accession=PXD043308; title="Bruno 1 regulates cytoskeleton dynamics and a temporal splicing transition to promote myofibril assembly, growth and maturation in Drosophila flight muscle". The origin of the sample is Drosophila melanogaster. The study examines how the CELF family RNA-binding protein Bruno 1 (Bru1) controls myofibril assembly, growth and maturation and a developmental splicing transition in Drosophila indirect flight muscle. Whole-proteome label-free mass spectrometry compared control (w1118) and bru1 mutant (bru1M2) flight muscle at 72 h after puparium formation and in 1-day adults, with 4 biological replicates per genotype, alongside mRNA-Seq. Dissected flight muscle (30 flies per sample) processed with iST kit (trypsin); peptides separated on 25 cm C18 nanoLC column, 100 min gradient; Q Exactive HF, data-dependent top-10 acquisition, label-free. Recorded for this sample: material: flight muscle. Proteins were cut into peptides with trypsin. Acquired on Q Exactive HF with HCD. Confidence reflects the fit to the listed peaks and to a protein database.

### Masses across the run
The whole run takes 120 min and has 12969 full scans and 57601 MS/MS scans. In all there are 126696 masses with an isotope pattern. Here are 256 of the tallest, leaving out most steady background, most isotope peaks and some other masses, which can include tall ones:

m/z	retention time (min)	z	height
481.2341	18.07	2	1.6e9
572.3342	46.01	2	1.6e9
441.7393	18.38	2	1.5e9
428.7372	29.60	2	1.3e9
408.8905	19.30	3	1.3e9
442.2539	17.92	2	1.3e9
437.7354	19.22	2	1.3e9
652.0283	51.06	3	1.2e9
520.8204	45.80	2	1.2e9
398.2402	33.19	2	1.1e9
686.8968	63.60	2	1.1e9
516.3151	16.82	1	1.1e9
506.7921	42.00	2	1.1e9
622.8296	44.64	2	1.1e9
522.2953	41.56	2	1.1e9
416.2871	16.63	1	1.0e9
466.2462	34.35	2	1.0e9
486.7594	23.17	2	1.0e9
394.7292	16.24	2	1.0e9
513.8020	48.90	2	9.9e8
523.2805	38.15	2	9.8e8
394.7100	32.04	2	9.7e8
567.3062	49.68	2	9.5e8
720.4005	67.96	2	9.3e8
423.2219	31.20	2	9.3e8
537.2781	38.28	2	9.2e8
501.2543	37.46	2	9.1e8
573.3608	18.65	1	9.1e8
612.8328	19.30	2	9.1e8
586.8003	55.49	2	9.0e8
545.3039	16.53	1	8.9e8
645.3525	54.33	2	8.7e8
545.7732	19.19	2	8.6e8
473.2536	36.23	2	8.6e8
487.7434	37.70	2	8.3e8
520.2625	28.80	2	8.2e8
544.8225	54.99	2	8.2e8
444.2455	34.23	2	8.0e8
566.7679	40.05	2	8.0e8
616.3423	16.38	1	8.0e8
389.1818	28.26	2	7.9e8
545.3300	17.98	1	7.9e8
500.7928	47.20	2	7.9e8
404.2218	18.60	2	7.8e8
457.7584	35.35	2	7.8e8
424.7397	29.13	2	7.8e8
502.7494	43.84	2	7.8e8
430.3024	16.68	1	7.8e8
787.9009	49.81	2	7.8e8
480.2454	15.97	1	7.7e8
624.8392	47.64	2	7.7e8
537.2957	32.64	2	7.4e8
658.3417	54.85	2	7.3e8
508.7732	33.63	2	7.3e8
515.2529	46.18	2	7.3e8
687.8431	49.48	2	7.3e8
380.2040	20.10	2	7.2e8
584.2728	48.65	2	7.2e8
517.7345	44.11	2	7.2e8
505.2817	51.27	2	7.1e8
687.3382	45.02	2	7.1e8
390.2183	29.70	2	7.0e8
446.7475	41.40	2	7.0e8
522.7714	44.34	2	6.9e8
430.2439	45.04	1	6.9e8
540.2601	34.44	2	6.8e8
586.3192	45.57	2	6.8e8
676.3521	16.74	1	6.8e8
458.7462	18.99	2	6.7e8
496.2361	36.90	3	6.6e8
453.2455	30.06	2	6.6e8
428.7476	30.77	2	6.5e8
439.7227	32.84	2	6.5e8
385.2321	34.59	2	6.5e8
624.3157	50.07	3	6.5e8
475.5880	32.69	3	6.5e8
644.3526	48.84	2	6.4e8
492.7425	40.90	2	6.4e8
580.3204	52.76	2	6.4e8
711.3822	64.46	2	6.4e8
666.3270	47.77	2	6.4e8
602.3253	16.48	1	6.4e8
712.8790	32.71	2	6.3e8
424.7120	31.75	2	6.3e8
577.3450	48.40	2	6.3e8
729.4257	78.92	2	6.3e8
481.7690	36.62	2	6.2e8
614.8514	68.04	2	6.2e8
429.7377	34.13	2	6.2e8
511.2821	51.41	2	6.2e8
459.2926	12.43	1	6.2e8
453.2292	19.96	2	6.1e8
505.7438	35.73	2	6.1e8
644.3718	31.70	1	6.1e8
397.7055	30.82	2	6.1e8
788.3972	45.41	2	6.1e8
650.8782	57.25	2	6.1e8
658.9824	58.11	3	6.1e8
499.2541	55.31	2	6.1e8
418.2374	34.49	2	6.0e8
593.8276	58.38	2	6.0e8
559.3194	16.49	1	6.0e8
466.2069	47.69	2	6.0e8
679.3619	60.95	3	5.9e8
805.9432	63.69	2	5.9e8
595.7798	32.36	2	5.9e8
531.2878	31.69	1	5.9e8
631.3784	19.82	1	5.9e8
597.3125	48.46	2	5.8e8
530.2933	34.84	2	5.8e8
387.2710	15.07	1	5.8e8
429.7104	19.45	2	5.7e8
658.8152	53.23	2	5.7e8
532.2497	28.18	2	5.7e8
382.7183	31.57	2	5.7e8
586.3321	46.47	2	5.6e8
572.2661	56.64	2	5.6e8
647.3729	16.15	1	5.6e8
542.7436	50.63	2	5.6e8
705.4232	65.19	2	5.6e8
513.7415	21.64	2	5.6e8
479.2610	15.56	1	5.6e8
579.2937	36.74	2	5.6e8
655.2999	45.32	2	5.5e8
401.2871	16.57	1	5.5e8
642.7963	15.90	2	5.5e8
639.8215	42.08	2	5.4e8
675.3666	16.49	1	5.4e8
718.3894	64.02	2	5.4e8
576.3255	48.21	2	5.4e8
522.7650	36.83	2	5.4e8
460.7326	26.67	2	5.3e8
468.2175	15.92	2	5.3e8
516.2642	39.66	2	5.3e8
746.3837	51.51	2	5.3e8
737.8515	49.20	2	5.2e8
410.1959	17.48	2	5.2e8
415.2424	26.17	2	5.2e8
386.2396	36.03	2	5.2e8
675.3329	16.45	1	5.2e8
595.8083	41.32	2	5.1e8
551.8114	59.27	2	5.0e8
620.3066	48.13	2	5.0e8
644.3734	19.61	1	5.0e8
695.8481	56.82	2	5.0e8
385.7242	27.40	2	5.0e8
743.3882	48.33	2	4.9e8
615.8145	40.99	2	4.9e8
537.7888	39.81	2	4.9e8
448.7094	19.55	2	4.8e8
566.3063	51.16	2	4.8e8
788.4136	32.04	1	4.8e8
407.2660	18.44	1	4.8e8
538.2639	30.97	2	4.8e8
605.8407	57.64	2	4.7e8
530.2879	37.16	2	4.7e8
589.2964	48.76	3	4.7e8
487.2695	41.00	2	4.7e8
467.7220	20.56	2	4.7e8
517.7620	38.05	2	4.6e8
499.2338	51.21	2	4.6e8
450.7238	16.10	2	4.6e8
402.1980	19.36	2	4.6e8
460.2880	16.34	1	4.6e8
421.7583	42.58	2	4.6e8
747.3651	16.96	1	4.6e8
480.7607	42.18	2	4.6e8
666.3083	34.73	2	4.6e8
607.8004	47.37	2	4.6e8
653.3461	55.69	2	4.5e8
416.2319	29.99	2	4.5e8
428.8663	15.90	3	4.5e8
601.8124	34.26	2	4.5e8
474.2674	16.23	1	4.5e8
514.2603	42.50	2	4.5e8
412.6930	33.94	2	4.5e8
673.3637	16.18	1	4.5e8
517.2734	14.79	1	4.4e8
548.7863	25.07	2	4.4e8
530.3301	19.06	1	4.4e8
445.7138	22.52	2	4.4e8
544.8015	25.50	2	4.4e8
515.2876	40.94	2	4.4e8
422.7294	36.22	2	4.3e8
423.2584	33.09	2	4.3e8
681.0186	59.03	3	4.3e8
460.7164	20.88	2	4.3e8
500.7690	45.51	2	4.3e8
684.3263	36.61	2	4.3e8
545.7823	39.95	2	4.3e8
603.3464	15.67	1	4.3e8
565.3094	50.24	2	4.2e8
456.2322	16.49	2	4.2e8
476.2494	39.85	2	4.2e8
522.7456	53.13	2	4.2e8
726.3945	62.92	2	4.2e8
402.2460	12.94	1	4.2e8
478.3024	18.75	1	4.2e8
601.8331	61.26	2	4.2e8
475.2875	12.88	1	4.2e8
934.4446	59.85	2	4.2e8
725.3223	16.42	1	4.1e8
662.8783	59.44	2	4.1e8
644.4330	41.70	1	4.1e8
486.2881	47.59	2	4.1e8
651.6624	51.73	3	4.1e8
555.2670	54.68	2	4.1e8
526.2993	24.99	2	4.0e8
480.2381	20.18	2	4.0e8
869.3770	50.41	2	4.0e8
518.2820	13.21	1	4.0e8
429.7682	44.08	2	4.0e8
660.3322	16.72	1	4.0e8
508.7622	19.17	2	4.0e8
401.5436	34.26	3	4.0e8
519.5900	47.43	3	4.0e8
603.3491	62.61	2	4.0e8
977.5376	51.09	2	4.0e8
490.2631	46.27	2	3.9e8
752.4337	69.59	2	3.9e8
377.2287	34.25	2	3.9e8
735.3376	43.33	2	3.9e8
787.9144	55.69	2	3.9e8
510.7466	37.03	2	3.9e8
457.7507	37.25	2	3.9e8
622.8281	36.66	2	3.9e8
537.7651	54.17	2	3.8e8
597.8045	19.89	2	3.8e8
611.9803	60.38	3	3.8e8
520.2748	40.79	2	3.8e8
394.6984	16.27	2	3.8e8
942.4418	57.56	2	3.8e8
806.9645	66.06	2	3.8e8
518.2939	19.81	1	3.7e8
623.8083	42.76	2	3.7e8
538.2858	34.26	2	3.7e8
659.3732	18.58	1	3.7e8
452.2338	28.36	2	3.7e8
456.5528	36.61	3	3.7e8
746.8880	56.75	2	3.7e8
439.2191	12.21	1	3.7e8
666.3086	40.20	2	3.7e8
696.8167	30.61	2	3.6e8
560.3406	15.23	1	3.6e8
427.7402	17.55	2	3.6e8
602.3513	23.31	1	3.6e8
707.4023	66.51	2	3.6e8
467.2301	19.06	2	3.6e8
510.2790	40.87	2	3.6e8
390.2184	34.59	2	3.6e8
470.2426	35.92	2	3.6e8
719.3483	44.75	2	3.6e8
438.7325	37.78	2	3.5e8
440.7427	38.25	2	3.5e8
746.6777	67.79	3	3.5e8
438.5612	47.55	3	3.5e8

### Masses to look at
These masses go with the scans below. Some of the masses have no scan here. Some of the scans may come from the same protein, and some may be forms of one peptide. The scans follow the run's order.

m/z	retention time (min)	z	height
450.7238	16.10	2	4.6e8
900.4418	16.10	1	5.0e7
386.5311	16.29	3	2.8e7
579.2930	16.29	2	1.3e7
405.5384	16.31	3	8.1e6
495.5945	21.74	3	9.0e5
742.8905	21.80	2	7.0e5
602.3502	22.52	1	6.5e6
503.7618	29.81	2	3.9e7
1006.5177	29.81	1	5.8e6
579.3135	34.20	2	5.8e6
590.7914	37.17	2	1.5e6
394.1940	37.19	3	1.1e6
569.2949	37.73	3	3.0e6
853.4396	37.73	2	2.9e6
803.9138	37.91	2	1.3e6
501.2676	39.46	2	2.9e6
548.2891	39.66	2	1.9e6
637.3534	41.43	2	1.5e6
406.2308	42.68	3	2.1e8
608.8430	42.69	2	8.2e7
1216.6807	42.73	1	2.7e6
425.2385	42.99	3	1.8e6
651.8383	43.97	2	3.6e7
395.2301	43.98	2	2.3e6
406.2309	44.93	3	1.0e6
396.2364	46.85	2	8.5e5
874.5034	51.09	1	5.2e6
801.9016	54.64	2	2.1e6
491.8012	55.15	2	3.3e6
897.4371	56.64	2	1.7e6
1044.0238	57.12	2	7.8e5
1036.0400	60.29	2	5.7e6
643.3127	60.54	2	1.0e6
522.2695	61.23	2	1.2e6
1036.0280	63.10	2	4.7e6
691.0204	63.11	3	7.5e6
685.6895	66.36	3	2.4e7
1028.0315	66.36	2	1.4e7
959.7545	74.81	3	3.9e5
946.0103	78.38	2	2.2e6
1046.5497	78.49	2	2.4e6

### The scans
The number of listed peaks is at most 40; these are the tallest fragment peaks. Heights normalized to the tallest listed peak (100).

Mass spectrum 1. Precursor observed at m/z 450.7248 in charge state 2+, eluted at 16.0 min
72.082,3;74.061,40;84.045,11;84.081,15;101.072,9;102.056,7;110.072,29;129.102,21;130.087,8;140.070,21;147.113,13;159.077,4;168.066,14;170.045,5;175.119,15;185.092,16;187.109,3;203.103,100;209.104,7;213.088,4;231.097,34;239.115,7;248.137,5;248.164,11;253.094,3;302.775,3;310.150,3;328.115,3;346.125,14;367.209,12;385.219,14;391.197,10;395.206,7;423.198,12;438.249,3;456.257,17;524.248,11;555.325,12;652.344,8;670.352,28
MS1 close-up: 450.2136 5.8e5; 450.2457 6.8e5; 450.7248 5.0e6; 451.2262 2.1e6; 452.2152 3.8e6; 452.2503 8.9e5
Peak identities:
ion	m/z
immonium V	72.082
a(1)	74.061
immonium E-H2O	84.045
immonium K-NH3	84.081
immonium E	102.056
immonium H	110.072
y(1)-H2O	129.102
y(1)-NH3	130.087
y(1)	147.113
a(2)	203.103
internal AH	209.104
b(2)-H2O	213.088
b(2)	231.097
internal HT	239.115
internal AHT	310.150
b(3)-H2O	328.115
b(3)	346.125
y(3)-H2O	367.209
y(3)	385.219
y(7)-H2O++	391.197
internal DVAH	423.198
y(4)-H2O	438.249
y(4)	456.257
y(5)	555.325
y(6)-H2O	652.344
y(6)	670.352
Potential peptides:
- TEDVAHTK 99%
Source protein: Isocitrate dehydrogenase (NAD(+)) 3 non-catalytic subunit gamma, isoform A (Idh3g, Q8MT18)

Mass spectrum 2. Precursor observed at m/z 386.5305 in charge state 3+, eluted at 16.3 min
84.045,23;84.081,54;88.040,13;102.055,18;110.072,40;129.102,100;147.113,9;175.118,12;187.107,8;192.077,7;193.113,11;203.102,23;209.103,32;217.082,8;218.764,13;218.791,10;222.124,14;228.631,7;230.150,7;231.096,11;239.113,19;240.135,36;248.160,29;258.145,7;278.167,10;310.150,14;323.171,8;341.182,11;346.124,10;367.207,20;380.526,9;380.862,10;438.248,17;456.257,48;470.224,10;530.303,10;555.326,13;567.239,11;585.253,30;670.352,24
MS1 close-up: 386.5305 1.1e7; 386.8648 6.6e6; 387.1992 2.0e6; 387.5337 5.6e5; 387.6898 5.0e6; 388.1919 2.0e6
Against scan 1, this peptide measures about 257.13 Da heavier. The peaks in common include that scan's y(1), y(4), y(5) and y(6).
Peak identities:
ion	m/z
immonium E-H2O	84.045
immonium K-NH3	84.081
immonium D	88.040
a(1)	102.055
immonium H	110.072
y(1)-H2O	129.102
y(1)	147.113
y(3)++	193.113
internal TE-CO	203.102
internal AH	209.103
y(4)++	228.631
a(2)	230.150
internal TE	231.096
internal HT	239.113
b(2)-H2O	240.135
y(2)	248.160
b(2)	258.145
y(5)++	278.167
internal AHT	310.150
b(3)-H2O	341.182
internal TED	346.124
y(3)-H2O	367.207
precursor-H2O+++	380.526
precursor-H2O+++ isotope	380.862
y(4)-H2O	438.248
y(4)	456.257
b(4)-H2O	470.224
y(5)	555.326
b(5)-H2O	585.253
y(6)	670.352
Potential peptides:
- EKTEDVAHTK 99%
Source protein: Isocitrate dehydrogenase (NAD(+)) 3 non-catalytic subunit gamma, isoform A (Idh3g, Q8MT18)

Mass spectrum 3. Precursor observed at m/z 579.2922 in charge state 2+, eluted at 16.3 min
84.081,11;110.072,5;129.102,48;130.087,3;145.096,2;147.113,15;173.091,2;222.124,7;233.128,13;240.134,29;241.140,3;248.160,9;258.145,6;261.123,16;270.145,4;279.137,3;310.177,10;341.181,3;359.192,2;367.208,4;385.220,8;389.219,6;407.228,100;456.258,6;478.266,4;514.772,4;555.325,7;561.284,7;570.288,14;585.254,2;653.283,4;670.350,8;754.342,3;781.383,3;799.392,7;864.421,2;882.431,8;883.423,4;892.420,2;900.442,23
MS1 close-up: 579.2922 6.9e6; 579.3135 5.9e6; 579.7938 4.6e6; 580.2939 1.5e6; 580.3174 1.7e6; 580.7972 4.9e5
Same neutral mass as scan 2, at another charge and at about the same time. Shared peaks include scan 2's b(2), y(1), y(2), y(4), y(5) and y(6).
Peak identities:
ion	m/z
immonium K-NH3	84.081
immonium H	110.072
y(1)-H2O	129.102
y(1)-NH3	130.087
y(1)	147.113
b(2)-H2O	240.134
y(2)	248.160
b(2)	258.145
b(3)-H2O	341.181
b(3)	359.192
y(3)-H2O	367.208
y(3)	385.220
y(4)	456.258
y(9)++	514.772
y(5)	555.325
precursor-H2O++	570.288
b(5)-H2O	585.254
y(6)	670.350
y(7)-H2O	781.383
y(7)	799.392
y(8)-H2O	882.431
y(8)-NH3	883.423
b(8)-H2O	892.420
y(8)	900.442
Potential peptides:
- EKTEDVAHTK 99%
Source protein: Isocitrate dehydrogenase (NAD(+)) 3 non-catalytic subunit gamma, isoform A (Idh3g, Q8MT18)

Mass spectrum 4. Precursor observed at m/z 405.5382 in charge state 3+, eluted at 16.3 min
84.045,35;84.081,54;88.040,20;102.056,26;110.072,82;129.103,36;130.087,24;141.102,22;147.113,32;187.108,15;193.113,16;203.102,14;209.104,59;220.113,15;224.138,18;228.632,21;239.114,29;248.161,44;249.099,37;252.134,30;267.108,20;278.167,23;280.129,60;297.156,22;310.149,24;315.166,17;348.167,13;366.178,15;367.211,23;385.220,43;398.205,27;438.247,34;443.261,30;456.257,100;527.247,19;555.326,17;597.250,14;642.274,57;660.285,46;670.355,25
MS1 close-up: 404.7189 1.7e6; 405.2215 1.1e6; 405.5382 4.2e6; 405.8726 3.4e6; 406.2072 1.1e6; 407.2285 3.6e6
Compared with scan 3, this peptide measures about 57.02 Da heavier. Recurring here: that scan's y(1), y(2), y(3), y(4), y(5) and y(6). Moved by the same mass: scan 3's b(2) to 315.166.
Peak identities:
ion	m/z
immonium E-H2O	84.045
immonium K-NH3	84.081
immonium D	88.040
a(1)	102.056
immonium H	110.072
y(1)-H2O	129.103
y(1)-NH3	130.087
y(1)	147.113
y(3)++	193.113
internal AH	209.104
y(4)++	228.632
internal HT	239.114
y(2)	248.161
y(5)++	278.167
b(2)-H2O	297.156
internal AHT	310.149
b(2)	315.166
y(3)-H2O	367.211
y(3)	385.220
b(3)-H2O	398.205
y(4)-H2O	438.247
y(4)	456.257
b(4)-H2O	527.247
y(5)	555.326
b(5)-H2O	642.274
b(5)	660.285
y(6)	670.355
Potential peptides:
- EK[Carbamidomethyl]TEDVAHTK 55%
- [Carbamidomethyl]-EKTEDVAHTK 10%
- E[Carbamidomethyl]KTEDVAHTK 5%
Same sequence; the site is what is uncertain.
Source protein: Isocitrate dehydrogenase (NAD(+)) 3 non-catalytic subunit gamma, isoform A (Idh3g, Q8MT18), if the peptide is right

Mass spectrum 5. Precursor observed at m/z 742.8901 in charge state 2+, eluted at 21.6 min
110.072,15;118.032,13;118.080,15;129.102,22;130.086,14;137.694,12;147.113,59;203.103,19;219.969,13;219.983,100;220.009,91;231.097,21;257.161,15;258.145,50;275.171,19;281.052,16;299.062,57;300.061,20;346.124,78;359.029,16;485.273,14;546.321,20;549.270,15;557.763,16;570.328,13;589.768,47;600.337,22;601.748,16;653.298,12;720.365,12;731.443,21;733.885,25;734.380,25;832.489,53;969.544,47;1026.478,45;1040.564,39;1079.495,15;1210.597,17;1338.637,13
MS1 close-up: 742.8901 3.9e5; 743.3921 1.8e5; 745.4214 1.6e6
Relative to scan 1, the neutral mass is about 584.33 Da heavier. Recurring here: scan 1's b(2), b(3) and y(1). Shifted by that mass: scan 1's y(3) to 969.544 (y(8) here), y(4) to 1040.564 (y(9) here).
Peak identities:
ion	m/z
immonium H	110.072
y(1)-H2O	129.102
y(1)-NH3	130.086
y(1)	147.113
a(2)	203.103
b(2)	231.097
y(2)-H2O	257.161
y(2)-NH3	258.145
y(2)	275.171
b(3)	346.124
y(8)++	485.273
y(5)	546.321
b(10)++	549.270
y(10)++	570.328
b(6)	653.298
y(6)	731.443
precursor-H2O++	733.885
precursor-NH3++	734.380
y(7)	832.489
y(8)	969.544
b(9)	1026.478
y(9)	1040.564
b(10)-H2O	1079.495
b(11)	1210.597
Potential peptides:
- TEDVAHTK[Carbamidomethyl]SALQK 90%
Source protein: Isocitrate dehydrogenase (NAD(+)) 3 non-catalytic subunit gamma, isoform A (Idh3g, Q8MT18)

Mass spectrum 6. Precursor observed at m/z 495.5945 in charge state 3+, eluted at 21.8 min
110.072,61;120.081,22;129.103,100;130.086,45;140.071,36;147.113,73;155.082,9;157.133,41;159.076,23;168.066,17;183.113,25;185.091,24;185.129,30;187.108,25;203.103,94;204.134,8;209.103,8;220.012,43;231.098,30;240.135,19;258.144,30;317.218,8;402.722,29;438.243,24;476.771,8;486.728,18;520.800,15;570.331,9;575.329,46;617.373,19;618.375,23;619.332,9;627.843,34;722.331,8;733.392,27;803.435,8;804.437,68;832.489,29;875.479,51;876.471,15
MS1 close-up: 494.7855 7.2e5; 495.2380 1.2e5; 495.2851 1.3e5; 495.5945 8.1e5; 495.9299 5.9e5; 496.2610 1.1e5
Peak identities:
ion	m/z
immonium H	110.072
y(1)-H2O	129.103
y(1)-NH3	130.086
y(1)	147.113
a(2)	203.103
b(2)	231.098
y(2)-NH3	258.144
y(9)++	520.800
y(10)++	570.331
y(11)-NH3++	619.332
y(11)++	627.843
y(7)	832.489
Potential peptides:
- TEDVAHTK[Carbamidomethyl]SALQK 35%
Source protein: Isocitrate dehydrogenase (NAD(+)) 3 non-catalytic subunit gamma, isoform A (Idh3g, Q8MT18), if the peptide is right

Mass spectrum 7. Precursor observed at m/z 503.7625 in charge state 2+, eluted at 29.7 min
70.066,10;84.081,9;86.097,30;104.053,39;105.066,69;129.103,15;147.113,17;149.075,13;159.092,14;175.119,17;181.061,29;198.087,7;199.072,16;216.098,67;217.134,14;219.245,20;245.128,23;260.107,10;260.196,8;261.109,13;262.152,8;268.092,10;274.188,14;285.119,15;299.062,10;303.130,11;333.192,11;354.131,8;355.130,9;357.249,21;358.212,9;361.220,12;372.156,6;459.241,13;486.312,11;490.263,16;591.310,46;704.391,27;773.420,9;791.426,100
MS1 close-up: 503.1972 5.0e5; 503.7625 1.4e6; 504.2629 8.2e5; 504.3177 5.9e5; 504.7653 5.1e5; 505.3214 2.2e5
Peak identities:
ion	m/z
immonium L/I	86.097
y(1)	175.119
b(2)-H2O	198.087
b(2)-NH3	199.072
b(2)	216.098
y(2)-NH3	245.128
y(2)	262.152
b(3)-H2O	285.119
b(3)	303.130
y(3)	361.220
y(4)	490.263
y(5)	591.310
y(6)	704.391
y(7)-H2O	773.420
y(7)	791.426
Potential peptides:
- SQSLTEVSR 99%
Source protein: Isocitrate dehydrogenase (NAD(+)) 3 non-catalytic subunit gamma, isoform A (Idh3g, Q8MT18)

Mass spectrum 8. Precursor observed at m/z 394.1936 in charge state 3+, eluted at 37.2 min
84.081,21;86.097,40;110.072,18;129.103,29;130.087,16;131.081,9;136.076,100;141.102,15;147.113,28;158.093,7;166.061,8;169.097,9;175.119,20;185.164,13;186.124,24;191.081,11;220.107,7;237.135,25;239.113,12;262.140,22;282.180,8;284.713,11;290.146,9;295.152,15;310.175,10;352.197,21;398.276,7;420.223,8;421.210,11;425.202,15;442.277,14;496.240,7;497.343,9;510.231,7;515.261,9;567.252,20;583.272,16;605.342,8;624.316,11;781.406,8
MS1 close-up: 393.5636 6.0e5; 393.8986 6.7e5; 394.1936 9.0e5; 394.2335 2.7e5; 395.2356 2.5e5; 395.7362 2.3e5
Peak identities:
ion	m/z
immonium L/I	86.097
immonium H	110.072
immonium Y	136.076
y(1)-NH3	158.093
y(1)	175.119
b(2)	239.113
y(2)	290.146
b(3)	352.197
y(4)	510.231
b(4)	515.261
y(5)	567.252
Potential peptides:
- THLYVGGYDR 90%
Source protein: Terribly reduced optic lobes, isoform BD (trol, A0ACD4DAU3)

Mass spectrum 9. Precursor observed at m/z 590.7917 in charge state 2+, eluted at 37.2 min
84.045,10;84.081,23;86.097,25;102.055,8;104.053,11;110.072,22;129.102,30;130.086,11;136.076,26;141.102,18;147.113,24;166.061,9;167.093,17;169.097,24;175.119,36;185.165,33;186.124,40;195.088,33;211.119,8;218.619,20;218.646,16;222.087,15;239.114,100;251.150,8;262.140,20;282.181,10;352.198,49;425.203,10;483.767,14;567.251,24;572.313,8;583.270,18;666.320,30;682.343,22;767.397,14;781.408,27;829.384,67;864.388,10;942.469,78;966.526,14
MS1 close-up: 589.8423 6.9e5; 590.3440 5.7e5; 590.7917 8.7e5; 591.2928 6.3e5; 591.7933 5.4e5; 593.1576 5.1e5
Same neutral mass as scan 8, in a different charge state and at about the same time. The peaks in common include scan 8's b(2), b(3), y(1) and y(5).
Peak identities:
ion	m/z
immonium L/I	86.097
immonium H	110.072
immonium Y	136.076
y(1)	175.119
a(2)	211.119
b(2)	239.114
internal HL	251.150
b(3)	352.198
y(5)	567.251
y(6)	666.320
y(7)	829.384
y(8)	942.469
Potential peptides:
- THLYVGGYDR 99%
Source protein: Terribly reduced optic lobes, isoform BD (trol, A0ACD4DAU3)

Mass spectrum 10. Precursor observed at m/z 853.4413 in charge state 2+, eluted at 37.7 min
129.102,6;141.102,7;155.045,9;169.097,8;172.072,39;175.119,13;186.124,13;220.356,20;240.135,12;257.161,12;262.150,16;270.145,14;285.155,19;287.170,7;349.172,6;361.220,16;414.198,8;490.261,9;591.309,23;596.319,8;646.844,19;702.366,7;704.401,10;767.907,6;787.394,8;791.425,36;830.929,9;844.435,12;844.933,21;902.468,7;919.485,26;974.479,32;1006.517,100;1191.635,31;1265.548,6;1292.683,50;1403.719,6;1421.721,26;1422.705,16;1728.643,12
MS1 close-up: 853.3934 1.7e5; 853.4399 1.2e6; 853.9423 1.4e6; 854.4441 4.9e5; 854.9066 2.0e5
Compared with scan 7, this peptide measures about 699.36 Da heavier. Shared peaks include scan 7's y(1), y(2), y(3), y(4), y(5), y(6) and y(7).
Peak identities:
ion	m/z
b(2)-NH3	155.045
b(2)	172.072
y(1)	175.119
a(3)	257.161
y(2)	262.150
b(3)	285.155
internal TK[Carbamidomethyl]	287.170
y(3)	361.220
b(4)	414.198
y(4)	490.261
y(5)	591.309
y(10)++	596.319
y(11)++	646.844
y(12)-H2O++	702.366
y(6)	704.401
y(13)++	767.907
b(7)	787.394
y(7)	791.425
precursor-H2O++	844.435
precursor-NH3++	844.933
y(8)	919.485
y(9)	1006.517
y(10)	1191.635
y(11)	1292.683
y(12)-H2O	1403.719
y(12)	1421.721
Potential peptides:
- GNIETK[Carbamidomethyl]SQSLTEVSR 90%
Source protein: Isocitrate dehydrogenase (NAD(+)) 3 non-catalytic subunit gamma, isoform A (Idh3g, Q8MT18)

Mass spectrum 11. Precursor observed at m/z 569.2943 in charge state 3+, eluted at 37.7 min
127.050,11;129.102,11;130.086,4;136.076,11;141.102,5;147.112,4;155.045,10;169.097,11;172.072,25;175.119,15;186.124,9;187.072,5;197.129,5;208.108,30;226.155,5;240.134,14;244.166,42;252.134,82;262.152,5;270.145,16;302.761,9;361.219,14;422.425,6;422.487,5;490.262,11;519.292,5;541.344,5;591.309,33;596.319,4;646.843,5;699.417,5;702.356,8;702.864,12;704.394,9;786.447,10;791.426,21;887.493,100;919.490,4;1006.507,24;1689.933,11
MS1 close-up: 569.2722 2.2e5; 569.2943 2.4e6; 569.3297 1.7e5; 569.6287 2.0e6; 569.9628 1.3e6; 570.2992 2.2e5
Same neutral mass as scan 10, in a different charge state and at about the same time. Shared peaks include that scan's y(4), y(5), y(6), y(7), y(8), y(9), y(10)++ and y(11)++.
Peak identities:
ion	m/z
b(2)-NH3	155.045
b(2)	172.072
y(1)	175.119
y(2)	262.152
y(3)	361.219
y(4)	490.262
y(5)	591.309
y(10)++	596.319
y(11)++	646.843
y(12)-H2O++	702.356
y(12)-H2O++ isotope	702.864
y(6)	704.394
y(7)	791.426
y(8)	919.490
y(9)	1006.507
Potential peptides:
- GNIETK[Carbamidomethyl]SQSLTEVSR 90%
Source protein: Isocitrate dehydrogenase (NAD(+)) 3 non-catalytic subunit gamma, isoform A (Idh3g, Q8MT18)

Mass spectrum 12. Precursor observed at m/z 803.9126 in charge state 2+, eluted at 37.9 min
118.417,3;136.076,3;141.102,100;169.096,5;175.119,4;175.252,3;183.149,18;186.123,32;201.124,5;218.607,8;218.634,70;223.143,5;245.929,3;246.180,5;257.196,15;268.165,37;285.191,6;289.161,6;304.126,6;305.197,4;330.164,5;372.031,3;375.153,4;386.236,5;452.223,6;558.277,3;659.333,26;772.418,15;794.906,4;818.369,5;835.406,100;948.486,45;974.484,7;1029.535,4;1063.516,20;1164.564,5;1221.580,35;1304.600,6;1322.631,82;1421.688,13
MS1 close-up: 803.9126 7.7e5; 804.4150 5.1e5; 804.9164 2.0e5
Peak identities:
ion	m/z
immonium Y	136.076
y(1)	175.119
internal VT	201.124
a(2)	257.196
b(2)-NH3	268.165
b(2)	285.191
y(3)	289.161
internal TDI	330.164
internal TGTD	375.153
b(3)	386.236
y(4)	452.223
b(6)	659.333
b(7)	772.418
precursor-H2O++	794.906
y(8)-NH3	818.369
y(8)	835.406
y(9)	948.486
y(10)	1063.516
y(11)	1164.564
y(12)	1221.580
y(13)	1322.631
y(14)	1421.688
Potential peptides:
- K[Carbamidomethyl]VTGTDIPSAQYGGR 80%
- [Carbamidomethyl]-KVTGTDIPSAQYGGR 10%
Same sequence; the site is what is uncertain.
Source protein: Isocitrate dehydrogenase (NAD(+)) 3 non-catalytic subunit gamma, isoform A (Idh3g, Q8MT18)

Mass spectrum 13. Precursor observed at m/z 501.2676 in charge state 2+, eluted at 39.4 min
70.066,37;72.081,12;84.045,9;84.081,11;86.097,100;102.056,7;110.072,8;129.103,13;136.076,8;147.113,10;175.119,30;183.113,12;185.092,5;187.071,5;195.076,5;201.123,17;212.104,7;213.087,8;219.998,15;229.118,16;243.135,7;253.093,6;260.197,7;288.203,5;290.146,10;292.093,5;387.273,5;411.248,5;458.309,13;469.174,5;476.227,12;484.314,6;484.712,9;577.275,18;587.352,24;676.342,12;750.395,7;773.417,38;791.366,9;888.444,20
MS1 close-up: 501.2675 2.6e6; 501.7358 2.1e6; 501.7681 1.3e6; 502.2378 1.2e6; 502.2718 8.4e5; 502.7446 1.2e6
Peak identities:
ion	m/z
immonium V	72.081
immonium E-H2O	84.045
immonium L/I	86.097
immonium E	102.056
y(1)	175.119
internal GE	187.071
a(2)	201.123
b(2)	229.118
y(2)	288.203
y(3)	387.273
y(4)	458.309
y(5)	587.352
y(7)	773.417
y(8)	888.444
Potential peptides:
- LDGEEAVIR 99%
Source protein: Terribly reduced optic lobes, isoform BD (trol, A0ACD4DAU3)

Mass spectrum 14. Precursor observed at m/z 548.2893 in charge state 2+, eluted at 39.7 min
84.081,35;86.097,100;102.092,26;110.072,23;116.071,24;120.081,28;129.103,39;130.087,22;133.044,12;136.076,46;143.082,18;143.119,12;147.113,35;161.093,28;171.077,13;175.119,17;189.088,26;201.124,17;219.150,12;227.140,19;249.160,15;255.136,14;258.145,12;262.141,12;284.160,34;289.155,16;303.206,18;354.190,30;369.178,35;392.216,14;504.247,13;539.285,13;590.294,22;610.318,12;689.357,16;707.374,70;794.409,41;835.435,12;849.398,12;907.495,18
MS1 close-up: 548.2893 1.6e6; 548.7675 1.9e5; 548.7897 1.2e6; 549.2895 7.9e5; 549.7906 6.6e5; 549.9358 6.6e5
Peak identities:
ion	m/z
immonium K-NH3	84.081
immonium L/I	86.097
immonium F	120.081
y(1)-H2O	129.103
y(1)-NH3	130.087
y(1)	147.113
a(2)	161.093
b(2)-H2O	171.077
b(2)	189.088
internal LS	201.124
b(3)-H2O	284.160
y(7)++	354.190
y(4)	392.216
y(5)	539.285
y(6)	610.318
y(7)-H2O	689.357
y(7)	707.374
y(8)	794.409
y(9)	907.495
Potential peptides:
- STLSPAFTGSK 99%
Source protein: Probable cytochrome P450 9f2 (Cyp9f2, Q9VG82)

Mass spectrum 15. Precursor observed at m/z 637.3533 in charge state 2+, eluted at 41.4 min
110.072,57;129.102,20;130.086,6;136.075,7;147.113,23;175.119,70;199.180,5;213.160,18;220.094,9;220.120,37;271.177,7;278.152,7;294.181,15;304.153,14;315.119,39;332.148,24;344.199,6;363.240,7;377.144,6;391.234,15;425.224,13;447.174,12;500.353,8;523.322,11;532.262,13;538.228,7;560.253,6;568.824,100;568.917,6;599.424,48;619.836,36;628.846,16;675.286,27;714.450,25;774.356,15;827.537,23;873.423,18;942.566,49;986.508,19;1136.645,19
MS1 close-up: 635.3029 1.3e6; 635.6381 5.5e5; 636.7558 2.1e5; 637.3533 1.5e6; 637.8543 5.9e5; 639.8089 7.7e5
Peak identities:
ion	m/z
immonium H	110.072
y(1)	175.119
internal VL	213.160
y(2)-NH3	271.177
a(2)	304.153
b(2)	332.148
b(3)	447.174
y(4)	500.353
a(4)	532.262
internal H[Carbamidomethyl]DID	538.228
b(4)	560.253
y(9)++	568.824
y(5)	599.424
precursor-NH3++	628.846
b(5)	675.286
y(6)	714.450
b(6)	774.356
y(7)	827.537
b(7)	873.423
y(8)	942.566
b(8)	986.508
y(9)	1136.645
Potential peptides:
- HH[Carbamidomethyl]DIDVVLIR 75%
Source protein: Isocitrate dehydrogenase (NAD(+)) 3 non-catalytic subunit gamma, isoform A (Idh3g, Q8MT18), if the peptide is right

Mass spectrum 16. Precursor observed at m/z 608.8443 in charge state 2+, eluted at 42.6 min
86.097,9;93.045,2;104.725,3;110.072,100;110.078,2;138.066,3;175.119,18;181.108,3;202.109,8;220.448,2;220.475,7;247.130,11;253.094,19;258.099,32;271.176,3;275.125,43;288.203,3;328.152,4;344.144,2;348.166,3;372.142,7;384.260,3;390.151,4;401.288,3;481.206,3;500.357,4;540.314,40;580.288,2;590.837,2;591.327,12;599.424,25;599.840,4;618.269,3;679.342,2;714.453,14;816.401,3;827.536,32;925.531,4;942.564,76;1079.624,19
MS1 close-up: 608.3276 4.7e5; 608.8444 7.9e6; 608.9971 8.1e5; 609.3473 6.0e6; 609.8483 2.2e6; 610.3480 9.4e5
Peak identities:
ion	m/z
immonium L/I	86.097
immonium H	110.072
y(1)	175.119
a(2)	247.130
internal HD	253.094
y(2)-NH3	271.176
b(2)	275.125
y(2)	288.203
internal DID	344.144
b(3)-H2O	372.142
y(3)-NH3	384.260
b(3)	390.151
y(3)	401.288
internal HDID	481.206
y(4)	500.357
y(9)++	540.314
y(5)	599.424
precursor-H2O++	599.840
b(5)	618.269
y(6)	714.453
b(7)	816.401
y(7)	827.536
y(8)-NH3	925.531
y(8)	942.564
y(9)	1079.624
Potential peptides:
- HHDIDVVLIR 99%
Source protein: Isocitrate dehydrogenase (NAD(+)) 3 non-catalytic subunit gamma, isoform A (Idh3g, Q8MT18)

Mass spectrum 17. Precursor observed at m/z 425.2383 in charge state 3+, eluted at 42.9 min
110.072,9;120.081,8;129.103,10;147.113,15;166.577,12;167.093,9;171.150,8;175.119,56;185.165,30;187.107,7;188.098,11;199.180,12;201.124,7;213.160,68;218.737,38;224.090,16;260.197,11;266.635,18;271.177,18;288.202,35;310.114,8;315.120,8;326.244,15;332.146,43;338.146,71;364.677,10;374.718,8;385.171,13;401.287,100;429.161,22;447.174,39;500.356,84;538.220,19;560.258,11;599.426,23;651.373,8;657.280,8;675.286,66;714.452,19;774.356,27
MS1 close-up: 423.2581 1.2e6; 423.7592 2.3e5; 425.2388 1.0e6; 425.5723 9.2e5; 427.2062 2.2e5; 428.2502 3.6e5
Peak identities:
ion	m/z
immonium H	110.072
b(2)++	166.577
a(1)	167.093
y(1)	175.119
internal VL-CO	185.165
internal VL	213.160
b(3)++	224.090
y(2)-NH3	271.177
y(2)	288.202
internal VLI	326.244
b(2)	332.146
b(5)++	338.146
y(3)	401.287
b(3)-H2O	429.161
b(3)	447.174
y(4)	500.356
b(4)	560.258
y(5)	599.426
b(5)-H2O	657.280
b(5)	675.286
y(6)	714.452
b(6)	774.356
Potential peptides:
- [Carbamidomethyl]-HHDIDVVLIR 40%
- HH[Carbamidomethyl]DIDVVLIR 20%
- H[Carbamidomethyl]HDIDVVLIR 15%
Same sequence; the site is what is uncertain.
Source protein: Isocitrate dehydrogenase (NAD(+)) 3 non-catalytic subunit gamma, isoform A (Idh3g, Q8MT18), if the peptide is right

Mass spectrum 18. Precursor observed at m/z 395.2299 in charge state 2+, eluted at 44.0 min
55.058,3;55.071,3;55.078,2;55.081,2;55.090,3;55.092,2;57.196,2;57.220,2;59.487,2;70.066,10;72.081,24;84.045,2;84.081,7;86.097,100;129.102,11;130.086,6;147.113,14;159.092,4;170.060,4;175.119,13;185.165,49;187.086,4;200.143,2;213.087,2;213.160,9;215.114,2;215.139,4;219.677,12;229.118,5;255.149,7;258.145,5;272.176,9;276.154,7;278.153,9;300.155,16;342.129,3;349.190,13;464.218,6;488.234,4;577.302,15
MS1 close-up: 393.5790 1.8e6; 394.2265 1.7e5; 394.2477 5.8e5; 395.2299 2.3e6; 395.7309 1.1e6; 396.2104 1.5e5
Peak identities:
ion	m/z
immonium V	72.081
immonium K-NH3	84.081
immonium L/I	86.097
y(1)-H2O	129.102
y(1)-NH3	130.086
y(1)	147.113
a(2)	185.165
b(2)	213.160
internal LD	229.118
y(2)	278.153
internal LDA	300.155
y(3)	349.190
y(4)	464.218
y(5)	577.302
Potential peptides:
- LVLDAMK 99%
Source protein: Probable cytochrome P450 9f2 (Cyp9f2, Q9VG82)

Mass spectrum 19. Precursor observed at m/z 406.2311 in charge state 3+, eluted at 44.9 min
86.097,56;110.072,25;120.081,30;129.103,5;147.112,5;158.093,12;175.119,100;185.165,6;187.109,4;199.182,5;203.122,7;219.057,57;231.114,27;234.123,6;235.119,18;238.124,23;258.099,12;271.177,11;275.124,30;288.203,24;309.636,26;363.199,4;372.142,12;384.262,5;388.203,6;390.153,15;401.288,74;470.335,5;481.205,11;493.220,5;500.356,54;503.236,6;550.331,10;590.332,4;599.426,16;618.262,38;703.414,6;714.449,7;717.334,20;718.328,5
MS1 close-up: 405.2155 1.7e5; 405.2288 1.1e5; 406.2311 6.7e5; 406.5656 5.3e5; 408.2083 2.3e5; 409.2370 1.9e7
The same neutral mass as scan 16, at another charge, but 2 min later. Recurring here: that scan's b(3), b(5), y(1), y(2), y(3), y(4), y(5) and y(6).
Peak identities:
ion	m/z
immonium L/I	86.097
immonium H	110.072
y(1)-NH3	158.093
y(1)	175.119
y(2)-NH3	271.177
b(2)	275.124
y(2)	288.203
b(5)++	309.636
b(3)-H2O	372.142
y(3)-NH3	384.262
b(3)	390.153
y(3)	401.288
internal HDID	481.205
y(4)	500.356
b(4)	503.236
y(5)	599.426
b(5)	618.262
y(6)	714.449
b(6)	717.334
Potential peptides:
- HHDIDVVLIR 99%
Source protein: Isocitrate dehydrogenase (NAD(+)) 3 non-catalytic subunit gamma, isoform A (Idh3g, Q8MT18)

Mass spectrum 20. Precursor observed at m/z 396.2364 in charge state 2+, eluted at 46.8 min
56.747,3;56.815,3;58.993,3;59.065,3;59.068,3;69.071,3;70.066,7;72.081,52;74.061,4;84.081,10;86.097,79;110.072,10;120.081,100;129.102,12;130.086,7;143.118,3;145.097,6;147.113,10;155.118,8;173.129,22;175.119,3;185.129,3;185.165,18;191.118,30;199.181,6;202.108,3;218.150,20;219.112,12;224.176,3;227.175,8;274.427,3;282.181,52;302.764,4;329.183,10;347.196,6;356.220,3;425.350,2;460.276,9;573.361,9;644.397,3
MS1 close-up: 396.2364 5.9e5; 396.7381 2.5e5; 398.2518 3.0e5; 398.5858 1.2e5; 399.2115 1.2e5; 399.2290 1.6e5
Peak identities:
ion	m/z
immonium K-NH3	84.081
immonium L/I	86.097
immonium F	120.081
y(1)-H2O	129.102
y(1)-NH3	130.086
y(1)	147.113
internal AL	185.129
a(2)	191.118
internal LL-CO	199.181
y(2)	218.150
b(2)	219.112
internal LL	227.175
y(3)-H2O	329.183
y(3)	347.196
internal LLE	356.220
y(4)	460.276
y(5)	573.361
y(6)	644.397
Potential peptides:
- FALLEAK 99%
Source protein: Probable cytochrome P450 9f2 (Cyp9f2, Q9VG82)

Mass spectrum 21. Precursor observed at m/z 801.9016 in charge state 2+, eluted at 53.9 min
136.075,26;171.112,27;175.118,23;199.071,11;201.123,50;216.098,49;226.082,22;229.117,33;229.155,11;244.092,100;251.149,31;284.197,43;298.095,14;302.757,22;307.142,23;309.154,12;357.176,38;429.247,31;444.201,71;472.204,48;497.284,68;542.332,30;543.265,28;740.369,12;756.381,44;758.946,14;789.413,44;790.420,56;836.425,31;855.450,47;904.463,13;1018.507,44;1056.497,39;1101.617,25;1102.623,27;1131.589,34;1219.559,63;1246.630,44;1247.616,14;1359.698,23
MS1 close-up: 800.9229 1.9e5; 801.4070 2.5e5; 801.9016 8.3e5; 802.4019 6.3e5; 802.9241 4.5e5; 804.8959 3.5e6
Peak identities:
ion	m/z
immonium Y	136.075
internal LD-CO	201.123
a(2)	216.098
b(2)-H2O	226.082
internal LD	229.117
b(2)	244.092
internal HC[Carbamidomethyl]	298.095
y(2)	307.142
b(3)	357.176
y(3)	444.201
b(4)	472.204
y(4)	543.265
y(6)	756.381
y(7)	855.450
y(8)	1018.507
y(9)	1131.589
y(10)	1246.630
y(11)	1359.698
Potential peptides:
- NELDLYVNVVHC[Carbamidomethyl]K 99%
Source protein: Isocitrate dehydrogenase (NAD(+)) 3 non-catalytic subunit gamma, isoform A (Idh3g, Q8MT18)

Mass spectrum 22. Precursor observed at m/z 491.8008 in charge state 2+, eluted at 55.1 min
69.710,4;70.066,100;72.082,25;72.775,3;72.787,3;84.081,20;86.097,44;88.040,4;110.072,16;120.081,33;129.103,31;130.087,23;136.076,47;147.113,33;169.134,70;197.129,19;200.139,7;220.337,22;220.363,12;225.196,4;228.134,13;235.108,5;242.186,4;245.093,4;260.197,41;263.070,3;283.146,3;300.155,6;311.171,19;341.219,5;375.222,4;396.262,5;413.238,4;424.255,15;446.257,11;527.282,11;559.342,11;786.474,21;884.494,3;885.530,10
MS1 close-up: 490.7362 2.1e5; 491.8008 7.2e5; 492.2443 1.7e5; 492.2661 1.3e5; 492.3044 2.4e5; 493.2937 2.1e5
Peak identities:
ion	m/z
immonium P	70.066
immonium V	72.082
immonium K-NH3	84.081
immonium L/I	86.097
immonium D	88.040
y(1)-H2O	129.103
y(1)-NH3	130.087
y(1)	147.113
a(2)	169.134
b(2)	197.129
internal NL-CO	200.139
internal NL	228.134
y(2)-H2O	242.186
y(2)	260.197
internal LAD	300.155
b(3)	311.171
internal NLL	341.219
y(3)	375.222
a(4)	396.262
internal LLAD	413.238
b(4)	424.255
y(4)	446.257
y(5)	559.342
y(7)	786.474
y(8)	885.530
Potential peptides:
- PVNLLADIK 99%
Source protein: Terribly reduced optic lobes, isoform BD (trol, A0ACD4DAU3)

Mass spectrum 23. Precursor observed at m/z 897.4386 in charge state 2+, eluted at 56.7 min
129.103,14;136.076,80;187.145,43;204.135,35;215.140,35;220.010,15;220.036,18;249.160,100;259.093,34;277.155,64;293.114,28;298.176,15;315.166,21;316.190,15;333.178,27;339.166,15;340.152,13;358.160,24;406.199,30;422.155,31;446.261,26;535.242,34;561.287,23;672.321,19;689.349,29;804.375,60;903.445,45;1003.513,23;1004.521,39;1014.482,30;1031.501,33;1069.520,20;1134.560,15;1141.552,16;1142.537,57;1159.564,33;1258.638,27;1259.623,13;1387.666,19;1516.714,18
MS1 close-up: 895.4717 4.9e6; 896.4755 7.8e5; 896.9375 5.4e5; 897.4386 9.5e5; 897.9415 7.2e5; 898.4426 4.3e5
Peak identities:
ion	m/z
y(1)-H2O	129.103
immonium Y	136.076
y(2)	204.135
a(2)	249.160
internal EE	259.093
b(2)	277.155
internal YE	293.114
y(3)-H2O	315.166
y(3)	333.178
internal EEV-H2O	340.152
internal EEV	358.160
b(3)	406.199
internal YEE	422.155
y(4)	446.261
b(4)	535.242
y(5)	561.287
y(6)-NH3	672.321
y(6)	689.349
y(7)	804.375
y(8)	903.445
y(9)-NH3	1014.482
y(9)	1031.501
y(10)-H2O	1141.552
y(10)-NH3	1142.537
y(10)	1159.564
y(11)	1258.638
y(12)	1387.666
y(13)	1516.714
Potential peptides:
- LYEEVQQVDQDLEGK selected as M+1 99%
Source protein: Probable cytochrome P450 9f2 (Cyp9f2, Q9VG82)

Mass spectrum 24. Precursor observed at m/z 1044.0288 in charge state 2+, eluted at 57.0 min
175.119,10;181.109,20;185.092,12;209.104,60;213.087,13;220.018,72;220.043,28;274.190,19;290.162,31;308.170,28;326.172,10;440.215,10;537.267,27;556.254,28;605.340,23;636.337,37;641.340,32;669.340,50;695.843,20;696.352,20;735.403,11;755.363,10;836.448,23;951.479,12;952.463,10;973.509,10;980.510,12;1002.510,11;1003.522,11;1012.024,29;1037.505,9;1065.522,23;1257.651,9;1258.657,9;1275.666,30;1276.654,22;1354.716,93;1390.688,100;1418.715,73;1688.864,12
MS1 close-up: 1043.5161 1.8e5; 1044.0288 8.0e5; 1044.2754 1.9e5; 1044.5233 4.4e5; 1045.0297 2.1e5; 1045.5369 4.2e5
Peak identities:
ion	m/z
y(1)	175.119
a(2)	181.109
b(2)	209.104
y(2)	274.190
b(3)-H2O	290.162
b(3)	308.170
b(5)	556.254
b(6)-CH4SO	605.340
b(6)	669.340
y(9)-CH4SO	973.509
precursor-CH4SO++	1012.024
y(9)	1037.505
y(14)-CH4SO	1354.716
y(14)	1418.715
Potential peptides:
- HAVTM[Oxidation]LPGGGIGPELM[Oxidation]GYVR 90%
Source protein: Isocitrate dehydrogenase (NAD(+)) 3 non-catalytic subunit gamma, isoform A (Idh3g, Q8MT18)

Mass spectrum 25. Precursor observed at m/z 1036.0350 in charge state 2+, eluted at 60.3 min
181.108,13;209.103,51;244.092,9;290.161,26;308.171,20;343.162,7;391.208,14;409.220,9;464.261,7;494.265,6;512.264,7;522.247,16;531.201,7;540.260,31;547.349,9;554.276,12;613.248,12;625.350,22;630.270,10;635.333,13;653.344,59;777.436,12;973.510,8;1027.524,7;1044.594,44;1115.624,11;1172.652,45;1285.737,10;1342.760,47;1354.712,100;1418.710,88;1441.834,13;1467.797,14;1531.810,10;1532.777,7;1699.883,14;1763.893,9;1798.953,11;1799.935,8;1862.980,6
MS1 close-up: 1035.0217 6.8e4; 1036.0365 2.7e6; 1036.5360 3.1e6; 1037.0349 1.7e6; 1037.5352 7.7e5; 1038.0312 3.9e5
Against scan 24, this peptide measures about 15.99 Da lighter. The peaks in common include scan 24's b(2), b(3) and y(14). Moved by the same mass: that scan's b(5) to 540.260, b(6) to 653.344.
Peak identities:
ion	m/z
a(2)	181.108
b(2)	209.103
b(3)-H2O	290.161
b(3)	308.171
b(4)-H2O	391.208
b(4)	409.220
a(5)	512.264
b(5)-H2O	522.247
b(5)	540.260
a(6)	625.350
b(6)-H2O	635.333
b(6)	653.344
y(9)-CH4SO	973.510
precursor-NH3++	1027.524
y(14)-CH4SO	1354.712
y(14)	1418.710
y(15)-CH4SO	1467.797
y(15)	1531.810
y(17)-CH4SO	1699.883
y(17)	1763.893
y(18)-CH4SO	1798.953
Potential peptides:
- HAVTMLPGGGIGPELM[Oxidation]GYVR 90%
Source protein: Isocitrate dehydrogenase (NAD(+)) 3 non-catalytic subunit gamma, isoform A (Idh3g, Q8MT18)

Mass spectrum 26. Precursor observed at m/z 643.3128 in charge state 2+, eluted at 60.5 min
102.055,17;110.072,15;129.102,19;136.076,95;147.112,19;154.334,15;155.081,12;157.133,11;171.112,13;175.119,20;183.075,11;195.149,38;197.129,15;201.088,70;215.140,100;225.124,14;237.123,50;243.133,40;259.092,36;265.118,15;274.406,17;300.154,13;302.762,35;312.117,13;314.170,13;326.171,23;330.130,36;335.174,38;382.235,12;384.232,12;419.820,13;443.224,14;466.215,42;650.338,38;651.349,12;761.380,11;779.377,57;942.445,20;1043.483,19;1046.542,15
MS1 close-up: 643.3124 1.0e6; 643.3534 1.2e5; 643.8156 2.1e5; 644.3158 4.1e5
Peak identities:
ion	m/z
a(1)	102.055
y(1)-H2O	129.102
immonium Y	136.076
y(1)	147.112
internal EA-H2O	183.075
internal EA	201.088
a(2)	215.140
b(2)-H2O	225.124
internal TY-CO	237.123
b(2)	243.133
internal TY	265.118
internal EAI	314.170
b(3)-H2O	326.171
y(3)	335.174
y(4)	466.215
y(6)	650.338
y(7)	779.377
y(8)	942.445
y(9)	1043.483
Potential peptides:
- ELTYEAIMGMK 99%
Source protein: Probable cytochrome P450 9f2 (Cyp9f2, Q9VG82)

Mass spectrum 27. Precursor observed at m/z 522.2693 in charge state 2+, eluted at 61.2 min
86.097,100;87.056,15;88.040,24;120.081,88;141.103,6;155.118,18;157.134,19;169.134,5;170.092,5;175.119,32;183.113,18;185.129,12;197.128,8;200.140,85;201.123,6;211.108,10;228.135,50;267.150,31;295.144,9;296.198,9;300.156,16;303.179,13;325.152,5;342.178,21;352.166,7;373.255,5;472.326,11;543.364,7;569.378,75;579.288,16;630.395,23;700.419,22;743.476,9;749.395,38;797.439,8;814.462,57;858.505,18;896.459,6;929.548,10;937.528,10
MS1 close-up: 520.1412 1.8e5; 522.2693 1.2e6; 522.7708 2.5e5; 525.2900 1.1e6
Peak identities:
ion	m/z
immonium L/I	86.097
immonium F	120.081
y(1)	175.119
a(2)	267.150
b(2)	295.144
y(2)	303.179
b(3)	352.166
y(4)	579.288
y(6)	749.395
y(7)	896.459
Potential peptides:
- FFGIFEQR 99%
Source protein: Probable cytochrome P450 9f2 (Cyp9f2, Q9VG82)

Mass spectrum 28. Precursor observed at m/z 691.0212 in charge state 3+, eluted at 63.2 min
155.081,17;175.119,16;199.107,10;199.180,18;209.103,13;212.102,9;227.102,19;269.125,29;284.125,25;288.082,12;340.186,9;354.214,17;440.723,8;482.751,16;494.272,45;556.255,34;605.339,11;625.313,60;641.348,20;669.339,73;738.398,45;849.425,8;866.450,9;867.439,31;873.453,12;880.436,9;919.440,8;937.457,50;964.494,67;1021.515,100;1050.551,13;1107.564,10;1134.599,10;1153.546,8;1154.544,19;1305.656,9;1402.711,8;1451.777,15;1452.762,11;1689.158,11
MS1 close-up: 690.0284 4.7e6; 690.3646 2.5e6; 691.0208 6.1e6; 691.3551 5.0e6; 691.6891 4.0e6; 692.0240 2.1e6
Compared with scan 24, the neutral mass is about 16.00 Da lighter. The peaks in common include that scan's b(2), b(5), b(6) and y(1). Moved by the same mass: scan 24's y(9) to 1021.515, y(14) to 1402.711.
Peak identities:
ion	m/z
internal PG	155.081
y(1)	175.119
internal PE-CO	199.107
b(2)	209.103
internal PGG	212.102
internal PE	227.102
internal PGGG	269.125
internal GPE	284.125
internal PEL	340.186
b(9)++	440.723
y(8)++	482.751
y(4)	494.272
b(5)	556.255
b(6)-CH4SO	605.339
y(5)	625.313
a(6)	641.348
b(6)	669.339
y(6)	738.398
y(7)-H2O	849.425
y(7)	867.439
b(10)-CH4SO	873.453
b(9)	880.436
b(10)-H2O	919.440
b(10)	937.457
y(8)	964.494
y(9)	1021.515
b(11)	1050.551
b(12)	1107.564
y(10)	1134.599
y(13)	1305.656
y(14)	1402.711
Potential peptides:
- HAVTM[Oxidation]LPGGGIGPELMGYVR 99%
Source protein: Isocitrate dehydrogenase (NAD(+)) 3 non-catalytic subunit gamma, isoform A (Idh3g, Q8MT18)

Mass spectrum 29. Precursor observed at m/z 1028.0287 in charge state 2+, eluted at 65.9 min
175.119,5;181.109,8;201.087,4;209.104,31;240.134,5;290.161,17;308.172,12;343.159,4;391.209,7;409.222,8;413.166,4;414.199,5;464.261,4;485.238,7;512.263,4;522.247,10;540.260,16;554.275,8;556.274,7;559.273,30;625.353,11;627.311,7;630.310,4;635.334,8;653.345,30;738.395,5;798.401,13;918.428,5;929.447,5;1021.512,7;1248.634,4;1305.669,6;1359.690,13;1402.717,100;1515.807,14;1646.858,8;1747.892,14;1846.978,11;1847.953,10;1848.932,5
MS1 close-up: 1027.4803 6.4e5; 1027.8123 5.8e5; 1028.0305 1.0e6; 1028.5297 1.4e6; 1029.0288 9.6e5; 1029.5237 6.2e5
Relative to scan 28, the neutral mass is about 16.00 Da lighter. Recurring here: that scan's b(2), y(1), y(6), y(9), y(13) and y(14). Shifted by that mass: that scan's b(5) to 540.260, b(6) to 653.345.
Peak identities:
ion	m/z
y(1)	175.119
a(2)	181.109
b(2)	209.104
b(3)-H2O	290.161
b(3)	308.172
b(4)-H2O	391.209
b(4)	409.222
a(5)	512.263
b(5)-H2O	522.247
b(5)	540.260
a(6)	625.353
b(6)-H2O	635.334
b(6)	653.345
y(6)	738.395
y(9)	1021.512
y(12)	1248.634
y(13)	1305.669
y(14)	1402.717
y(15)	1515.807
y(16)	1646.858
y(17)	1747.892
y(18)	1846.978
Potential peptides:
- HAVTMLPGGGIGPELMGYVR 99%
Source protein: Isocitrate dehydrogenase (NAD(+)) 3 non-catalytic subunit gamma, isoform A (Idh3g, Q8MT18)

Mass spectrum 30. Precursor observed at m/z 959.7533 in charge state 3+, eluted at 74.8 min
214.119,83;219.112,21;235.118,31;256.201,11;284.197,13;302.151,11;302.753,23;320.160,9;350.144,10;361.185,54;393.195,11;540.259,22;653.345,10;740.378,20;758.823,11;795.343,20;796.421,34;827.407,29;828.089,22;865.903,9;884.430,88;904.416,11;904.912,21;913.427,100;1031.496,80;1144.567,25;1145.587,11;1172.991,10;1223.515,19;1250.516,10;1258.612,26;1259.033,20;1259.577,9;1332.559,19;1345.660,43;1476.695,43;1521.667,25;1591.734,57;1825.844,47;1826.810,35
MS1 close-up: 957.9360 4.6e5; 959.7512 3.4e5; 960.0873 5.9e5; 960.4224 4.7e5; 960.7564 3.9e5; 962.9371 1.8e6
Peak identities:
ion	m/z
b(2)	214.119
internal FA	219.112
internal PH	235.118
internal FAT-H2O	302.151
internal FAT	320.160
internal DPH	350.144
b(3)	361.185
y(3)	393.195
y(4)	540.259
y(5)	653.345
y(6)	740.378
y(7)	827.407
y(8)	884.430
y(16)-H2O++	904.416
y(16)-NH3++	904.912
y(16)++	913.427
y(9)	1031.496
y(10)	1144.567
y(21)++	1172.991
y(22)++	1223.515
y(23)-NH3++	1250.516
y(11)	1258.612
y(23)++	1259.033
y(24)++	1332.559
y(12)	1345.660
y(13)	1476.695
y(14)	1591.734
y(16)	1825.844
Potential peptides:
- NVFATSSDDDPHDMSNLFGSSLFSMR 99%
Source protein: Probable cytochrome P450 9f2 (Cyp9f2, Q9VG82)

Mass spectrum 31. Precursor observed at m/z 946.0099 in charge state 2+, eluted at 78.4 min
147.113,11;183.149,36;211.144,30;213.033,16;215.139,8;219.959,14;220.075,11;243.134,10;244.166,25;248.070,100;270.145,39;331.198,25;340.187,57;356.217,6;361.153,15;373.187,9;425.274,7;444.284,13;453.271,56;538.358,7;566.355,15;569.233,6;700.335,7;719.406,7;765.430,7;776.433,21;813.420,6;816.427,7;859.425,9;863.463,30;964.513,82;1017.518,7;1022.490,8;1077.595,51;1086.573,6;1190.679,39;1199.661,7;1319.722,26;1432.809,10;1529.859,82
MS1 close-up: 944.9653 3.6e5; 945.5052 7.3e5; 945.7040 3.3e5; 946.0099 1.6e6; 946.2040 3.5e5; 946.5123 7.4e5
Peak identities:
ion	m/z
y(1)	147.113
internal IP-CO	183.149
internal IP	211.144
internal IT	215.139
a(2)	220.075
internal LE	243.134
y(2)	244.166
b(2)	248.070
y(3)	331.198
internal PLE	340.187
internal LEL	356.217
b(3)	361.153
y(4)	444.284
internal IPLE	453.271
internal PLELI	566.355
b(6)	700.335
y(6)	719.406
y(14)++	765.430
y(7)	776.433
b(7)	813.420
y(8)	863.463
y(9)	964.513
y(10)	1077.595
y(11)	1190.679
y(12)	1319.722
y(13)	1432.809
y(14)	1529.859
Potential peptides:
- SC[Carbamidomethyl]IPLELITSGFQLSPK selected as M+1 99%
Source protein: Probable cytochrome P450 9f2 (Cyp9f2, Q9VG82)

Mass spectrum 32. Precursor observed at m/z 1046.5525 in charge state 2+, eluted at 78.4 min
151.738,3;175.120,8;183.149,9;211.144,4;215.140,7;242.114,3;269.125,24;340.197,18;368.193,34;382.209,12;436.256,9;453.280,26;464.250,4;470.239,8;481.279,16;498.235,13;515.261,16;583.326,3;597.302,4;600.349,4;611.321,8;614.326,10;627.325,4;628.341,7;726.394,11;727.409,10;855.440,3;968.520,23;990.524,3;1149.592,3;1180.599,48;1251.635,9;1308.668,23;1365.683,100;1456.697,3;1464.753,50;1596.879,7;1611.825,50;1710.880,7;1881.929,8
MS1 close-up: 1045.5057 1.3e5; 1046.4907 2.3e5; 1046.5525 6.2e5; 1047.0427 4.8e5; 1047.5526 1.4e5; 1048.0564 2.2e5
Peak identities:
ion	m/z
y(1)	175.120
a(2)	183.149
b(2)	211.144
internal PGN	269.125
internal PGNV	368.193
b(4)	382.209
a(5)	453.280
b(5)-NH3	464.250
b(5)	481.279
internal PGNVF	515.261
a(6)	600.349
b(6)-NH3	611.321
internal PGNVFV	614.326
y(5)	627.325
b(6)	628.341
y(6)	726.394
b(7)	727.409
y(7)	855.440
y(8)	968.520
y(10)	1180.599
y(11)	1251.635
y(12)	1308.668
y(13)	1365.683
y(14)	1464.753
y(15)	1611.825
y(16)	1710.880
y(18)	1881.929
Potential peptides:
- LPGNVFVGGAPDLEVFTGFR 99%
Source protein: Terribly reduced optic lobes, isoform BD (trol, A0ACD4DAU3)

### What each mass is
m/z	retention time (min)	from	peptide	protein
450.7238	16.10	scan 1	TEDVAHTK	Idh3g
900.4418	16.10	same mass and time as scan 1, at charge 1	TEDVAHTK	Idh3g
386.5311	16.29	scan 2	EKTEDVAHTK	Idh3g
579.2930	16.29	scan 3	EKTEDVAHTK	Idh3g
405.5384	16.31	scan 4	EK[Carbamidomethyl]TEDVAHTK (uncertain)	Idh3g, if the peptide is right
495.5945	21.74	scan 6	TEDVAHTK[Carbamidomethyl]SALQK (only a guess)	Idh3g, if the peptide is right
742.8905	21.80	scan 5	TEDVAHTK[Carbamidomethyl]SALQK	Idh3g
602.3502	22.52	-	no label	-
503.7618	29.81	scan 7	SQSLTEVSR	Idh3g
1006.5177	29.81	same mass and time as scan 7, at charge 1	SQSLTEVSR	Idh3g
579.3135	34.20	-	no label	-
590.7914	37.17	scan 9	THLYVGGYDR	trol
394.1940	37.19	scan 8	THLYVGGYDR	trol
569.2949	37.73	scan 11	GNIETK[Carbamidomethyl]SQSLTEVSR	Idh3g
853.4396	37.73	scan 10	GNIETK[Carbamidomethyl]SQSLTEVSR	Idh3g
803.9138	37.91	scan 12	K[Carbamidomethyl]VTGTDIPSAQYGGR (site uncertain)	Idh3g
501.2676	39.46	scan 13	LDGEEAVIR	trol
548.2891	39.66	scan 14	STLSPAFTGSK	Cyp9f2
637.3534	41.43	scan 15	HH[Carbamidomethyl]DIDVVLIR (uncertain)	Idh3g, if the peptide is right
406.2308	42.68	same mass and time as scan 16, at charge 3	HHDIDVVLIR	Idh3g
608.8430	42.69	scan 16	HHDIDVVLIR	Idh3g
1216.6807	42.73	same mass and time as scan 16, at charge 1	HHDIDVVLIR	Idh3g
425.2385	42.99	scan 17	[Carbamidomethyl]-HHDIDVVLIR (only a guess)	Idh3g, if the peptide is right
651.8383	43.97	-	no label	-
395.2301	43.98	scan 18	LVLDAMK	Cyp9f2
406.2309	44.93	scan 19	HHDIDVVLIR	Idh3g
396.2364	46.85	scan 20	FALLEAK	Cyp9f2
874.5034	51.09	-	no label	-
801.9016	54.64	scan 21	NELDLYVNVVHC[Carbamidomethyl]K	Idh3g
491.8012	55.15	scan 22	PVNLLADIK	trol
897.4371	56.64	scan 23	LYEEVQQVDQDLEGK selected as M+1	Cyp9f2
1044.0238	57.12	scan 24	HAVTM[Oxidation]LPGGGIGPELM[Oxidation]GYVR	Idh3g
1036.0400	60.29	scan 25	HAVTMLPGGGIGPELM[Oxidation]GYVR	Idh3g
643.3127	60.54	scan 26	ELTYEAIMGMK	Cyp9f2
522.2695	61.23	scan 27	FFGIFEQR	Cyp9f2
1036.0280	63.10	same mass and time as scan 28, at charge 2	HAVTM[Oxidation]LPGGGIGPELMGYVR	Idh3g
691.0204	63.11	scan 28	HAVTM[Oxidation]LPGGGIGPELMGYVR	Idh3g
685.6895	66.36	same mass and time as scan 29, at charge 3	HAVTMLPGGGIGPELMGYVR	Idh3g
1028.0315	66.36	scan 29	HAVTMLPGGGIGPELMGYVR	Idh3g
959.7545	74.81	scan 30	NVFATSSDDDPHDMSNLFGSSLFSMR	Cyp9f2
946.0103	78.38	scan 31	SC[Carbamidomethyl]IPLELITSGFQLSPK selected as M+1	Cyp9f2
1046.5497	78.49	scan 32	LPGNVFVGGAPDLEVFTGFR	trol

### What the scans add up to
- Scans 1, 2, 3, 5, 7, 10, 11, 12, 16, 19, 21, 24, 25, 28 and 29: 9 peptides of Isocitrate dehydrogenase (NAD(+)) 3 non-catalytic subunit gamma, isoform A (Idh3g, Q8MT18). These scans cover residues 28-77, 120-134, 140-152 and 161-170 of its 402 residues. Scans 4, 6, 15 and 17 may belong here too.
- Scans 8, 9, 13, 22 and 32: 4 peptides of Terribly reduced optic lobes, isoform BD (trol, A0ACD4DAU3). These scans cover residues 4163-4172, 4200-4208, 4366-4374 and 4420-4439 of its 4489 residues.
- Scans 14, 18, 20, 23, 26, 27, 30 and 31: 8 peptides of Probable cytochrome P450 9f2 (Cyp9f2, Q9VG82). These scans cover residues 70-77, 105-130, 139-149, 260-266, 343-368, 465-471 and 489-505 of its 516 residues.